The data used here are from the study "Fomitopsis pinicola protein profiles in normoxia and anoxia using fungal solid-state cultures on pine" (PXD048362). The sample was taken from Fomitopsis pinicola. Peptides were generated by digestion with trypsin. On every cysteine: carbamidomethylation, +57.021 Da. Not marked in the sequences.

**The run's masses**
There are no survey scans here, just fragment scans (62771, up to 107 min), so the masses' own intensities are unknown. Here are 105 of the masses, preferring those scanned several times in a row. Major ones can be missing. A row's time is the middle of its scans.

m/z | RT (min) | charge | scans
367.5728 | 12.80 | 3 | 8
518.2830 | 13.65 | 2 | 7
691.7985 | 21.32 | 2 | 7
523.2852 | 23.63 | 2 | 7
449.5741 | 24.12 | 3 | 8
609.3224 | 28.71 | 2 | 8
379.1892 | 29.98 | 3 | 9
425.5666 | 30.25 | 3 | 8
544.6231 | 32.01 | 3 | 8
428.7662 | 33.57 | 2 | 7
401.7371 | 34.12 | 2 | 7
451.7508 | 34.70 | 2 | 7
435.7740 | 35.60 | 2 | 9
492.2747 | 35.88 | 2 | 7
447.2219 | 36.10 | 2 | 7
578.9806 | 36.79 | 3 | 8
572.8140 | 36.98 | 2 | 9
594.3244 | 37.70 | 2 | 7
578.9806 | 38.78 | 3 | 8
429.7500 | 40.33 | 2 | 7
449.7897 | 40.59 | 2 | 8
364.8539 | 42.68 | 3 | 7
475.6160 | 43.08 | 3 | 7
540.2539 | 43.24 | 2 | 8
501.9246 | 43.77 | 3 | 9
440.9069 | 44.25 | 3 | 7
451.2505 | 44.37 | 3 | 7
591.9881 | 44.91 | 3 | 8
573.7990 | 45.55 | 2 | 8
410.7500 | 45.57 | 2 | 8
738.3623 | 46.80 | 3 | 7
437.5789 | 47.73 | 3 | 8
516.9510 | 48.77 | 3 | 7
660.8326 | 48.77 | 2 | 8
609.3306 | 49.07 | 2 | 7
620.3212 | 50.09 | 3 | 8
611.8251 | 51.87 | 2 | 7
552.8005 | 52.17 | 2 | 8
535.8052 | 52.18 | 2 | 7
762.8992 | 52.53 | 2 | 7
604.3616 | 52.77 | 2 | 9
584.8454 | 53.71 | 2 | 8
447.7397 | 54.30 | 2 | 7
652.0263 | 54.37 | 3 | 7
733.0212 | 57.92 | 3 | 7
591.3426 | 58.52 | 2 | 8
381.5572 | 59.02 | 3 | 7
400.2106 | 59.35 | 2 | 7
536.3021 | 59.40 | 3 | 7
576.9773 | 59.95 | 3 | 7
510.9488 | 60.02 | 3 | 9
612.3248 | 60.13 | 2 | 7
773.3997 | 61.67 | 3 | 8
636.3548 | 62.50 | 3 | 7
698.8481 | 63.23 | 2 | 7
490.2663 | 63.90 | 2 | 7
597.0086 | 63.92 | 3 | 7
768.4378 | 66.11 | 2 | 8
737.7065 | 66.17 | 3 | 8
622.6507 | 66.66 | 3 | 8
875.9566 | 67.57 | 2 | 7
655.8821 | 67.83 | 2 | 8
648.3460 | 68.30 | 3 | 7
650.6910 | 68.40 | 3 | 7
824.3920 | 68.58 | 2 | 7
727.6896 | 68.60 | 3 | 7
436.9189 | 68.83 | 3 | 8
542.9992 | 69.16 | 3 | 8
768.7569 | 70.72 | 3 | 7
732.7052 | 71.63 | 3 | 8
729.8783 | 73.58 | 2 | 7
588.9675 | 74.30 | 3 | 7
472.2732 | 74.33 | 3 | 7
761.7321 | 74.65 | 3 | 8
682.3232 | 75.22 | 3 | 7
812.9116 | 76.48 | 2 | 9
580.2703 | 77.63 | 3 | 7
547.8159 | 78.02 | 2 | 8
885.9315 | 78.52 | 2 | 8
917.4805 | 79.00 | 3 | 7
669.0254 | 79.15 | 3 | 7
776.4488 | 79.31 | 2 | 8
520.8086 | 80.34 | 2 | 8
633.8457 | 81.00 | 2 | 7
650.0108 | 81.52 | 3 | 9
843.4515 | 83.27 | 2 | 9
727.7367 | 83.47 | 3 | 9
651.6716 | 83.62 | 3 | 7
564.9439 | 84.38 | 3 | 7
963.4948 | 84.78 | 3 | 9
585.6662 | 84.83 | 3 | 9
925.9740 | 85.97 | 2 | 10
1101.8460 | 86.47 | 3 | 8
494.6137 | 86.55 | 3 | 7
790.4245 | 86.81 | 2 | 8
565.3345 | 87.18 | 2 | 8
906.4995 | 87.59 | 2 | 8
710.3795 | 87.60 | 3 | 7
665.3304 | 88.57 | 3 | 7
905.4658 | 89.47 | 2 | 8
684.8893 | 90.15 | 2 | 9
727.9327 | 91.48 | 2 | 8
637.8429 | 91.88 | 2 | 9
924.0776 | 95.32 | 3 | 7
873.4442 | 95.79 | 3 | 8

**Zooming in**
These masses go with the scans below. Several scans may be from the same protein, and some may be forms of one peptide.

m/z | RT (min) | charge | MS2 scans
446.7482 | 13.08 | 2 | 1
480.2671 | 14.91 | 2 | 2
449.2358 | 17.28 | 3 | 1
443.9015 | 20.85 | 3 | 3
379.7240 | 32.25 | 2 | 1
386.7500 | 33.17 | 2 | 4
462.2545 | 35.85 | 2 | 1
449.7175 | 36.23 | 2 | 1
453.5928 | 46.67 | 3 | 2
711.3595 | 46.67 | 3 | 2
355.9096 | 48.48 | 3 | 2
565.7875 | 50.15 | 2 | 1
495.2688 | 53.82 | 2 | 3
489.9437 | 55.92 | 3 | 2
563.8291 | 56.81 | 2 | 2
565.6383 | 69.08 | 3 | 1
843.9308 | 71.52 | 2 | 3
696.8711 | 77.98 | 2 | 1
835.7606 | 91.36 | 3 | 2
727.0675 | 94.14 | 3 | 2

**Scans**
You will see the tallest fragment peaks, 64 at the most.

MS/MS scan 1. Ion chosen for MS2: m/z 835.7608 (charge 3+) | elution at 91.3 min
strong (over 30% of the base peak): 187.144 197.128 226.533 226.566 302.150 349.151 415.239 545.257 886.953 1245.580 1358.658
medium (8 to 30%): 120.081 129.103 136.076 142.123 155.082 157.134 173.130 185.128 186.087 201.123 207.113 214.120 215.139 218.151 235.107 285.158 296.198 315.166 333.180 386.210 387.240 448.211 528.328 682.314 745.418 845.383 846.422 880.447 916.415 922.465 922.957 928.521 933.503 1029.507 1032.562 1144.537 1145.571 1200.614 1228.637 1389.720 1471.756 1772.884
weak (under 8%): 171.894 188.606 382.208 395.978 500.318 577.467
Rank 1: ITVNAYAPGFILTDLAYHPDDAK - 0.99
From: NAD-binding protein (FOMPIDRAFT_86503, S8FEM8, Fomitopsis schrenkii)
Ion assignments: 120.081 -> imm F | 129.103 -> y1-H2O | 136.076 -> imm Y | 155.082 -> int(PG) | 157.134 -> int(LA-CO) | 185.128 -> int(LA) | 186.087 -> int(NA) | 187.144 -> a2 | 197.128 -> b2-H2O | 201.123 -> y2-NH3 | 207.113 -> int(AY-CO) | 214.120 -> int(VN) | 215.139 -> b2 | 218.151 -> y2 | 235.107 -> int(AY) | 285.158 -> int(VNA) | 296.198 -> b3-H2O | 302.150 -> int(PGF) | 315.166 -> y3-H2O | 333.180 -> y3 | 349.151 -> int(NAY) | 448.211 -> y4 | 545.257 -> y5 | 682.314 -> y6 | 845.383 -> y7 | 886.953 -> y16(2+) | 916.415 -> y8 | 922.465 -> y17(2+) | 1029.507 -> y9 | 1144.537 -> y10 | 1245.580 -> y11 | 1358.658 -> y12 | 1471.756 -> y13 | 1772.884 -> y16

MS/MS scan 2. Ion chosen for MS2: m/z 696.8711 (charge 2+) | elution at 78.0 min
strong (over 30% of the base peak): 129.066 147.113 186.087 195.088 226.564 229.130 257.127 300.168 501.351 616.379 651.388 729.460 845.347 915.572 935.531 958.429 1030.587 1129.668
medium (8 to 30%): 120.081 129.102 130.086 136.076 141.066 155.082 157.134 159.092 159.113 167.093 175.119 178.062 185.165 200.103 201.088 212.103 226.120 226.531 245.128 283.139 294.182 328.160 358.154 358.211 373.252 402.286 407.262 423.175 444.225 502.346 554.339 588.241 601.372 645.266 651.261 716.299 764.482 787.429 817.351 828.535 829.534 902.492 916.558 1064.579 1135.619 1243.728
Rank 1: GAGAAEGNLPFLFK with an M+1 precursor - 0.99
From: Mannose-6-phosphate isomerase (FOMPIDRAFT_1027596, S8EI95, Fomitopsis schrenkii)
Ion assignments: 120.081 -> imm F | 129.066 -> b2 | 129.102 -> y1-H2O | 130.086 -> y1-NH3 | 147.113 -> y1 | 186.087 -> b3 | 200.103 -> int(AGA) | 229.130 -> a4 | 257.127 -> b4 | 294.182 -> y2 | 300.168 -> a5 | 328.160 -> b5 | 358.211 -> int(LPF) | 407.262 -> y3 | 554.339 -> y4 | 651.388 -> y5 | 764.482 -> y6 | 935.531 -> y8 | 1064.579 -> y9 | 1135.619 -> y10

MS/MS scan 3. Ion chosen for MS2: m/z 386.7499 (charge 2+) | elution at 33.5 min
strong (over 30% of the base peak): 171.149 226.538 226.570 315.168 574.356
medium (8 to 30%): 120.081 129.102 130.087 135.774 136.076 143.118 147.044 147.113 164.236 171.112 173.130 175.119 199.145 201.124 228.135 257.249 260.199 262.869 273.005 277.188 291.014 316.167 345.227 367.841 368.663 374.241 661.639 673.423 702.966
Rank 1: VVSINLK - 0.85
From: NAD-binding protein (FOMPIDRAFT_86503, S8FEM8, Fomitopsis schrenkii)
Ion assignments: 129.102 -> y1-H2O | 130.087 -> y1-NH3 | 147.113 -> y1 | 171.149 -> a2 | 199.145 -> b2 | 260.199 -> y2 | 315.168 -> int(SIN) | 374.241 -> y3 | 574.356 -> y5 | 673.423 -> y6

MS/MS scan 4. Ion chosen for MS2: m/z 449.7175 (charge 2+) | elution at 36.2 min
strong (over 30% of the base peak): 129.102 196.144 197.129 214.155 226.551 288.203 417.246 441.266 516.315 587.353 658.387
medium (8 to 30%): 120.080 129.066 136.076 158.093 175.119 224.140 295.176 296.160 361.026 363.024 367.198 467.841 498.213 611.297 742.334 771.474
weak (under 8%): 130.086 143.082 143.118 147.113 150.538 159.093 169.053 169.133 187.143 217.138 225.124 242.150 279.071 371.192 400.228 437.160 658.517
Rank 1: GVMLCYR - 0.95
From: NAD-binding protein (FOMPIDRAFT_86503, S8FEM8, Fomitopsis schrenkii)
Ion assignments: 129.102 -> a2 | 136.076 -> imm Y | 158.093 -> y1-NH3 | 175.119 -> y1 | 498.213 -> y3 | 611.297 -> y4 | 742.334 -> y5

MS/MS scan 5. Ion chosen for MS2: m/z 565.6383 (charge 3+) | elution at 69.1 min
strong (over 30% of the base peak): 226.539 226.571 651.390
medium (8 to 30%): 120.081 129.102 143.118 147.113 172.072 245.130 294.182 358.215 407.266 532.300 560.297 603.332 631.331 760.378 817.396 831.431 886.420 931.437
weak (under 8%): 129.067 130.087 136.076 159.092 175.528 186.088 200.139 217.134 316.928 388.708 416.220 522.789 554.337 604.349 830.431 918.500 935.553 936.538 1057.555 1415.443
Rank 1: FRGAGAAEGNLPFLFK - 0.99
From: Mannose-6-phosphate isomerase (FOMPIDRAFT_1027596, S8EI95, Fomitopsis schrenkii)
Ion assignments: 120.081 -> imm F | 129.067 -> int(GA) | 129.102 -> y1-H2O | 130.087 -> y1-NH3 | 147.113 -> y1 | 172.072 -> int(GN) | 186.088 -> int(GAG) | 245.130 -> b5(2+) | 294.182 -> y2 | 358.215 -> int(LPF) | 407.266 -> y3 | 532.300 -> a6 | 554.337 -> y4 | 560.297 -> b6 | 631.331 -> b7 | 651.390 -> y5 | 760.378 -> b8 | 817.396 -> b9 | 918.500 -> y8-NH3 | 931.437 -> b10 | 935.553 -> y8

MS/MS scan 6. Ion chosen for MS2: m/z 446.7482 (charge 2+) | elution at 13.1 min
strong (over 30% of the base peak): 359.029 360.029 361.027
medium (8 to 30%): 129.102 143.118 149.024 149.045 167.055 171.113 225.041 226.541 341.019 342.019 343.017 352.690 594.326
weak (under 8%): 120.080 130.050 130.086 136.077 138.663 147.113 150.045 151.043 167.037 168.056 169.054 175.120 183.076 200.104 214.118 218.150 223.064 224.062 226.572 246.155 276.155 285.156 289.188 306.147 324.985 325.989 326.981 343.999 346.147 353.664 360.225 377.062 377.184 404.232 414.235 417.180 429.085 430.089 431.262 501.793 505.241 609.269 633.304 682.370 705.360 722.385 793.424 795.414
Rank 1: VAQYAAAAK - 0.99
From: Mannose-6-phosphate isomerase (FOMPIDRAFT_1027596, S8EI95, Fomitopsis schrenkii)
Ion assignments: 129.102 -> y1-H2O | 130.086 -> y1-NH3 | 136.077 -> imm Y | 143.118 -> a2 | 147.113 -> y1 | 171.113 -> b2 | 218.150 -> y2 | 289.188 -> y3 | 360.225 -> y4 | 414.235 -> y5-NH3 | 431.262 -> y5 | 594.326 -> y6 | 705.360 -> y7-NH3 | 722.385 -> y7 | 793.424 -> y8

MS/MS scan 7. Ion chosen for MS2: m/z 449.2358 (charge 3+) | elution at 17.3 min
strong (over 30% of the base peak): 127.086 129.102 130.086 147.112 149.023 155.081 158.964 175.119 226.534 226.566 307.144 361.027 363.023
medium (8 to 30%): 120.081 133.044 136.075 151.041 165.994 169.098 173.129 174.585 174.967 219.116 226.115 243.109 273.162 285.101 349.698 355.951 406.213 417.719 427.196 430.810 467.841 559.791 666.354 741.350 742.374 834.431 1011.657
Rank 1: HM[Oxidation]VKPAAFDSVK - 0.90
From: Mannose-6-phosphate isomerase (FOMPIDRAFT_1027596, S8EI95, Fomitopsis schrenkii)
Ion assignments: 120.081 -> imm F | 129.102 -> y1-H2O | 130.086 -> y1-NH3 | 147.112 -> y1 | 285.101 -> b2 | 417.719 -> y8(2+) | 666.354 -> y6 | 834.431 -> y8

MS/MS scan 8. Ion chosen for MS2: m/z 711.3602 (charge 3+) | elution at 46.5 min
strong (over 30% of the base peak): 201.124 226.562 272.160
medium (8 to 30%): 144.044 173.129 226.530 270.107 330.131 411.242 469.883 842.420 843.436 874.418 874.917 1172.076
Rank 1: SLALPGDVSNENDVKTM[Oxidation]VAR - 0.60
From: NAD-binding protein (FOMPIDRAFT_86503, S8FEM8, Fomitopsis schrenkii), if the peptide is right
Ion assignments: 173.129 -> a2 | 201.124 -> b2 | 270.107 -> int(PGD) | 272.160 -> b3 | 842.420 -> y16-CH4SO(2+) | 874.418 -> y16(2+) | 874.917 -> y16(2+) iso1

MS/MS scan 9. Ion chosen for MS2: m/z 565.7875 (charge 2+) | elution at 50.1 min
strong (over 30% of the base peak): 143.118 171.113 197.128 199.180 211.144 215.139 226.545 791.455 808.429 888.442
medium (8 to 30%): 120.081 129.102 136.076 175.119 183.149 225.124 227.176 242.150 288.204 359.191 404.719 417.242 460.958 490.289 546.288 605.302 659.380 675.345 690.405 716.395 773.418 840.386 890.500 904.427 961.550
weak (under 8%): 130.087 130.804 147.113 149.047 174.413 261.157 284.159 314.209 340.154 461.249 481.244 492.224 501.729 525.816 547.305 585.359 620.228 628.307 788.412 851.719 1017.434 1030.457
Rank 1: EIDGGLEELR - 0.99
From: Probable electron transfer flavoprotein subunit beta (FOMPIDRAFT_161351, S8EAK0, Fomitopsis schrenkii)
Ion assignments: 175.119 -> y1 | 215.139 -> a2 | 225.124 -> b2-H2O | 288.204 -> y2 | 340.154 -> b3-H2O | 417.242 -> y3 | 546.288 -> y4 | 659.380 -> y5 | 716.395 -> y6 | 773.418 -> y7 | 888.442 -> y8

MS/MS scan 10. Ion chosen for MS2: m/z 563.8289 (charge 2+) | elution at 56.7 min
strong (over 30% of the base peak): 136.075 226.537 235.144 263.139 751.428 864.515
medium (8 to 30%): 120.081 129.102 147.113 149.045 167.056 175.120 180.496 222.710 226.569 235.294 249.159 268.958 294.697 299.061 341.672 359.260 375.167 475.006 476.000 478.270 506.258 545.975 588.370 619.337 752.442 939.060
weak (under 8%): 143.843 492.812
Rank 1: VYIYGTALVK - 0.99
From: Cyanamide hydratase (DAEQUDRAFT_721564, A0A165TIY3, Daedalea quercina)
Ion assignments: 129.102 -> y1-H2O | 136.075 -> imm Y | 147.113 -> y1 | 235.144 -> a2 | 263.139 -> b2 | 359.260 -> y3 | 588.370 -> y6 | 751.428 -> y7 | 864.515 -> y8

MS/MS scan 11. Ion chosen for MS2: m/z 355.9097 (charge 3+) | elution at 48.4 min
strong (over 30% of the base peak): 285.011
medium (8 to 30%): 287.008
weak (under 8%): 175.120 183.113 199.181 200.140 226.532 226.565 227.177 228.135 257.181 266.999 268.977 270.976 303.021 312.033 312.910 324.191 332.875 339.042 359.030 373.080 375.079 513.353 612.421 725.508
Rank 1: LNILVPIKR - 0.90
From: Probable electron transfer flavoprotein subunit beta (FOMPIDRAFT_161351, S8EAK0, Fomitopsis schrenkii)
Ion assignments: 175.120 -> y1 | 200.140 -> a2 | 228.135 -> b2 | 257.181 -> y4(2+) | 324.191 -> b3-NH3 | 513.353 -> y4 | 612.421 -> y5 | 725.508 -> y6

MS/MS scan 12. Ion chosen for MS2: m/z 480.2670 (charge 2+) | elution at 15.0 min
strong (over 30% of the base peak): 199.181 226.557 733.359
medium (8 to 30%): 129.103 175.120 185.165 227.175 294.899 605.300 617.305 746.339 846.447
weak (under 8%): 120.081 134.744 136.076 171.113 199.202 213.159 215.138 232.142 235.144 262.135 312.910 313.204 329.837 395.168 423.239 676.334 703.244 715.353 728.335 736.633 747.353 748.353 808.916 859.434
Rank 1: IIGASSQAGR - 0.99
From: NAD-binding protein (FOMPIDRAFT_86503, S8FEM8, Fomitopsis schrenkii)
Ion assignments: 171.113 -> int(IG) | 175.120 -> y1 | 199.181 -> a2 | 227.175 -> b2 | 232.142 -> y2 | 605.300 -> y6 | 676.334 -> y7 | 715.353 -> y8-H2O | 733.359 -> y8 | 846.447 -> y9

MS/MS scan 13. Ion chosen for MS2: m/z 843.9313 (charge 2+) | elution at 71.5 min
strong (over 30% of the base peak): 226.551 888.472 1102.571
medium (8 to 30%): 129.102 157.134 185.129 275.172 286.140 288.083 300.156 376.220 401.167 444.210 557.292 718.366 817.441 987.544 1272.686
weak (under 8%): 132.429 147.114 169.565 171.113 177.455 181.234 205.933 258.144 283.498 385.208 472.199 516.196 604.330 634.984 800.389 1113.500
Rank 1: LADDGLDVAVNDITQK - 0.99
From: NAD-binding protein (FOMPIDRAFT_86503, S8FEM8, Fomitopsis schrenkii)
Ion assignments: 129.102 -> y1-H2O | 147.114 -> y1 | 157.134 -> a2 | 171.113 -> int(GL) | 185.129 -> b2 | 258.144 -> y2-NH3 | 275.172 -> y2 | 286.140 -> int(DGL) | 288.083 -> int(DDG) | 300.156 -> b3 | 376.220 -> y3 | 385.208 -> int(GLDV) | 401.167 -> int(DDGL) | 444.210 -> a5 | 472.199 -> b5 | 604.330 -> y5 | 718.366 -> y6 | 817.441 -> y7 | 888.472 -> y8 | 987.544 -> y9 | 1102.571 -> y10 | 1272.686 -> y12

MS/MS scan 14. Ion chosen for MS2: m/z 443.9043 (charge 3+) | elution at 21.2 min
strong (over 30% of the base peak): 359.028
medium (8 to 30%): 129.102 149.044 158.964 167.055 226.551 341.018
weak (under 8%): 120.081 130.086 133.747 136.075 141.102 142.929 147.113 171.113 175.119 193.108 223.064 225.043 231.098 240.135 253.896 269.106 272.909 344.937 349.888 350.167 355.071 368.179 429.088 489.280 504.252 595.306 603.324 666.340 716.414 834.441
Against scan 7, the neutral mass is about 15.99 Da lighter. Shared peaks include scan 7's y1, y6 and y8. Shifted by that mass: that scan's b2 to 269.106.
Rank 1: HMVKPAAFDSVK - 0.90
From: Mannose-6-phosphate isomerase (FOMPIDRAFT_1027596, S8EI95, Fomitopsis schrenkii)
Ion assignments: 120.081 -> imm F | 129.102 -> y1-H2O | 130.086 -> y1-NH3 | 147.113 -> y1 | 269.106 -> b2 | 350.167 -> b3-H2O | 368.179 -> b3 | 595.306 -> y5 | 666.340 -> y6 | 834.441 -> y8

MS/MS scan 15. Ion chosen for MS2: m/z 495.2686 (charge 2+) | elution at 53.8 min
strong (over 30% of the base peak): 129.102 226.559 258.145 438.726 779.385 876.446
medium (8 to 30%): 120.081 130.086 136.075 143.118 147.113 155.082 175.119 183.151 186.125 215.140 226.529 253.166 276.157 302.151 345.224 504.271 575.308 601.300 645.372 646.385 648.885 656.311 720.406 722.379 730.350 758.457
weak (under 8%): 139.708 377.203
Rank 1: IPGFALDEK - 0.99
From: Mannose-6-phosphate isomerase (FOMPIDRAFT_1027596, S8EI95, Fomitopsis schrenkii)
Ion assignments: 120.081 -> imm F | 129.102 -> y1-H2O | 130.086 -> y1-NH3 | 147.113 -> y1 | 155.082 -> int(PG) | 183.151 -> a2 | 258.145 -> y2-H2O | 276.157 -> y2 | 302.151 -> int(PGF) | 438.726 -> y8(2+) | 504.271 -> y4 | 575.308 -> y5 | 601.300 -> int(PGFALD) | 722.379 -> y6 | 779.385 -> y7 | 876.446 -> y8

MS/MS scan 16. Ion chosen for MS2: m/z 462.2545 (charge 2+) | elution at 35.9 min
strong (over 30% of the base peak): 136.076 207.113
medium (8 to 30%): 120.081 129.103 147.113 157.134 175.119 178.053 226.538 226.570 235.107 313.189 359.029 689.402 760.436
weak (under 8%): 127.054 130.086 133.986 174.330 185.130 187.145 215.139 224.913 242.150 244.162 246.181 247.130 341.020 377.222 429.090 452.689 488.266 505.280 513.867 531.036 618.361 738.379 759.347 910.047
Rank 1: YAAIQMVK - 0.95; alternatively YAALQMVK - 0.05
Mass alone cannot separate the I and L versions.
From: NAD-binding protein (FOMPIDRAFT_86503, S8FEM8, Fomitopsis schrenkii)
Ion assignments (first sequence): 129.103 -> y1-H2O | 130.086 -> y1-NH3 | 136.076 -> imm Y | 147.113 -> y1 | 207.113 -> a2 | 235.107 -> b2 | 242.150 -> int(IQ) | 246.181 -> y2 | 313.189 -> int(AIQ) | 377.222 -> y3 | 505.280 -> y4 | 618.361 -> y5 | 689.402 -> y6 | 760.436 -> y7

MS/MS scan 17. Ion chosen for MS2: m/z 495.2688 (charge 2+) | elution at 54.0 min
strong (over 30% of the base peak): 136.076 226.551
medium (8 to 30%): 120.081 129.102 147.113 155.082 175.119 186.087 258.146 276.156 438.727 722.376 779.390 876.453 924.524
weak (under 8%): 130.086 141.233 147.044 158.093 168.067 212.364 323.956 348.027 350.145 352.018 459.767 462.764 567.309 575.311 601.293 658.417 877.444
Same precursor as scan 15 and at about the same time. Shared peaks include scan 15's y1, y2, y5, y6, y7, y8 and y8(2+).
Rank 1: IPGFALDEK - 0.99
From: Mannose-6-phosphate isomerase (FOMPIDRAFT_1027596, S8EI95, Fomitopsis schrenkii)
Ion assignments: 120.081 -> imm F | 129.102 -> y1-H2O | 130.086 -> y1-NH3 | 147.113 -> y1 | 258.146 -> y2-H2O | 276.156 -> y2 | 438.727 -> y8(2+) | 575.311 -> y5 | 722.376 -> y6 | 779.390 -> y7 | 876.453 -> y8

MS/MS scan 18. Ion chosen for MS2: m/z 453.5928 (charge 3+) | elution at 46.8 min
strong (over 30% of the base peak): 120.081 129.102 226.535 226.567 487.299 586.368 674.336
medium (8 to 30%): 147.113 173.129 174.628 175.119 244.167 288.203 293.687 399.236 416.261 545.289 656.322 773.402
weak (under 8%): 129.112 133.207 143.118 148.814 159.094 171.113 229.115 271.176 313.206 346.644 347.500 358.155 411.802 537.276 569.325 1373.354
Rank 1: TSKIDEVVAQVR[Methyl] - 0.25
From: NAD-binding protein (FOMPIDRAFT_86503, S8FEM8, Fomitopsis schrenkii), if the peptide is right
Ion assignments: 143.118 -> int(VA-CO) | 159.094 -> b3(2+) | 171.113 -> int(VA) | 271.176 -> y2-NH3 | 288.203 -> y2 | 293.687 -> y5(2+) | 399.236 -> y3-NH3 | 416.261 -> y3 | 487.299 -> y4 | 545.289 -> b5 | 586.368 -> y5 | 656.322 -> b6-H2O | 674.336 -> b6 | 773.402 -> b7

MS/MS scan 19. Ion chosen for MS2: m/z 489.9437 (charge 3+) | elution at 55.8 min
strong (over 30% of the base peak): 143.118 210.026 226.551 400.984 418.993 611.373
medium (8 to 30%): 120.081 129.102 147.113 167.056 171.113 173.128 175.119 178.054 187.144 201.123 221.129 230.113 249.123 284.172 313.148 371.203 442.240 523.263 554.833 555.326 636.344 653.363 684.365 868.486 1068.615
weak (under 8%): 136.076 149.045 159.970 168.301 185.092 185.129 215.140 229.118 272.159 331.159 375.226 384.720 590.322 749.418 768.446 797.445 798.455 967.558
Rank 1: GLTQTVALELASHK - 0.99
From: NAD-binding protein (FOMPIDRAFT_86503, S8FEM8, Fomitopsis schrenkii)
Ion assignments: 129.102 -> y1-H2O | 143.118 -> a2 | 147.113 -> y1 | 171.113 -> b2 | 272.159 -> b3 | 284.172 -> y2 | 313.148 -> int(TQT-H2O) | 331.159 -> int(TQT) | 371.203 -> y3 | 442.240 -> y4 | 555.326 -> y5 | 590.322 -> y11-NH3(2+) | 653.363 -> b7-H2O | 684.365 -> y6 | 797.445 -> y7 | 868.486 -> y8 | 967.558 -> y9 | 1068.615 -> y10

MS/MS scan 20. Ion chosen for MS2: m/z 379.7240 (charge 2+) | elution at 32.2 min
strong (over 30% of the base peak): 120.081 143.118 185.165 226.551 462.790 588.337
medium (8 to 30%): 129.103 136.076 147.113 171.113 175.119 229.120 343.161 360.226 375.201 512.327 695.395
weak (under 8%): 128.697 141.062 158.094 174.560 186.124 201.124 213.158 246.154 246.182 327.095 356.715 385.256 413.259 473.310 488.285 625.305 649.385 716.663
Rank 1: GIDLNVK - 0.99
From: Probable electron transfer flavoprotein subunit beta (FOMPIDRAFT_161351, S8EAK0, Fomitopsis schrenkii)
Ion assignments: 129.103 -> y1-H2O | 143.118 -> a2 | 147.113 -> y1 | 171.113 -> b2 | 246.182 -> y2 | 343.161 -> int(DLN) | 360.226 -> y3 | 473.310 -> y4 | 588.337 -> y5

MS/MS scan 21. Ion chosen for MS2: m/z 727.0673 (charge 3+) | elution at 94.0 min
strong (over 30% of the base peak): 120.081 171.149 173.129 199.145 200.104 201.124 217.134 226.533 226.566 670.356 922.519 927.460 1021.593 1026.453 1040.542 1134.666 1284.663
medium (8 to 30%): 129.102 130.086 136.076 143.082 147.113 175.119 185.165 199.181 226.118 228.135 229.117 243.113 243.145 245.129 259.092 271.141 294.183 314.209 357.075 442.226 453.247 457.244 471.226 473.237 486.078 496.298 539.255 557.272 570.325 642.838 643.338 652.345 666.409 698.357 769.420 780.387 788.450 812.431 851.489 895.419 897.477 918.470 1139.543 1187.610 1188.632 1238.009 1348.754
Rank 1: VVEEFGGIDVLVANAGIALHR - 0.99
From: NAD-binding protein (FOMPIDRAFT_86503, S8FEM8, Fomitopsis schrenkii)
Ion assignments: 120.081 -> imm F | 171.149 -> a2 | 175.119 -> y1 | 199.145 -> b2 | 228.135 -> int(GGI) | 453.247 -> y9-NH3(2+) | 496.298 -> y4 | 666.409 -> y6 | 788.450 -> y16(2+) | 851.489 -> y8 | 922.519 -> y9 | 1021.593 -> y10 | 1134.666 -> y11 | 1348.754 -> y13
Probable co-eluting peptide: AAGAAQSLVQPFLDNQIYFK/3 at m/z 727.72, with 143.082 -> b2 | 147.113 -> y1 | 200.104 -> b3 | 271.141 -> b4 | 294.183 -> y2 | 457.244 -> y3 | 557.272 -> b7 | 570.325 -> y4 | 670.356 -> b8 | 769.420 -> b9 | 812.431 -> y6 | 897.477 -> b10 | 927.460 -> y7 | 1040.542 -> y8 | 1187.610 -> y9 | 1284.663 -> y10

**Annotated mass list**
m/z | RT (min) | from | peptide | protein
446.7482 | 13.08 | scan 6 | VAQYAAAAK | Mannose-6-phosphate isomerase (S8EI95)
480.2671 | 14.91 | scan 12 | IIGASSQAGR | NAD-binding protein (S8FEM8)
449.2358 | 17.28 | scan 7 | HM[Oxidation]VKPAAFDSVK | Mannose-6-phosphate isomerase (S8EI95)
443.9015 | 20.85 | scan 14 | HMVKPAAFDSVK | Mannose-6-phosphate isomerase (S8EI95)
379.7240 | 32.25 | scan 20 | GIDLNVK | Probable electron transfer flavoprotein subunit beta (S8EAK0)
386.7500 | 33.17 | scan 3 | VVSINLK | NAD-binding protein (S8FEM8)
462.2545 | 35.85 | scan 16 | YAAIQMVK | NAD-binding protein (S8FEM8)
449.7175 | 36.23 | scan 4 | GVMLCYR | NAD-binding protein (S8FEM8)
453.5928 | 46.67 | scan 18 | TSKIDEVVAQVR[Methyl] (only a guess) | NAD-binding protein (S8FEM8), if the peptide is right
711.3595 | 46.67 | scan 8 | SLALPGDVSNENDVKTM[Oxidation]VAR (uncertain) | NAD-binding protein (S8FEM8), if the peptide is right
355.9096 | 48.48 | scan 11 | LNILVPIKR | Probable electron transfer flavoprotein subunit beta (S8EAK0)
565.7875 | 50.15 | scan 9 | EIDGGLEELR | Probable electron transfer flavoprotein subunit beta (S8EAK0)
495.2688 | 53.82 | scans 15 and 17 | IPGFALDEK | Mannose-6-phosphate isomerase (S8EI95)
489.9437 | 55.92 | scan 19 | GLTQTVALELASHK | NAD-binding protein (S8FEM8)
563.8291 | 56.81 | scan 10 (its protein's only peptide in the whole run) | VYIYGTALVK | Cyanamide hydratase (A0A165TIY3) (rests on one peptide)
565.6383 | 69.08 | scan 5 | FRGAGAAEGNLPFLFK | Mannose-6-phosphate isomerase (S8EI95)
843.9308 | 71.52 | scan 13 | LADDGLDVAVNDITQK | NAD-binding protein (S8FEM8)
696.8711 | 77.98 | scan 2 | GAGAAEGNLPFLFK with an M+1 precursor | Mannose-6-phosphate isomerase (S8EI95)
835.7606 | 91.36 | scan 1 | ITVNAYAPGFILTDLAYHPDDAK | NAD-binding protein (S8FEM8)
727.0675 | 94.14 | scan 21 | VVEEFGGIDVLVANAGIALHR | NAD-binding protein (S8FEM8)

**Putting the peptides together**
- Scans 1, 3, 4, 12, 13, 16, 19 and 21: 8 peptides of NAD-binding protein (FOMPIDRAFT_86503, S8FEM8, Fomitopsis schrenkii). These scans cover residues 26-41, 79-99, 112-133, 140-149 and 167-203 of its 259 residues. Scans 8 and 18 may belong here too.
- Scans 2, 5, 6, 7, 14, 15 and 17: 5 peptides of Mannose-6-phosphate isomerase (FOMPIDRAFT_1027596, S8EI95, Fomitopsis schrenkii). These scans cover residues 25-42, 86-101 and 325-336 of its 424 residues.
- Scans 9, 11 and 20: 3 peptides of Probable electron transfer flavoprotein subunit beta (FOMPIDRAFT_161351, S8EAK0, Fomitopsis schrenkii). These scans cover residues 9-17, 33-39 and 174-183 of its 268 residues.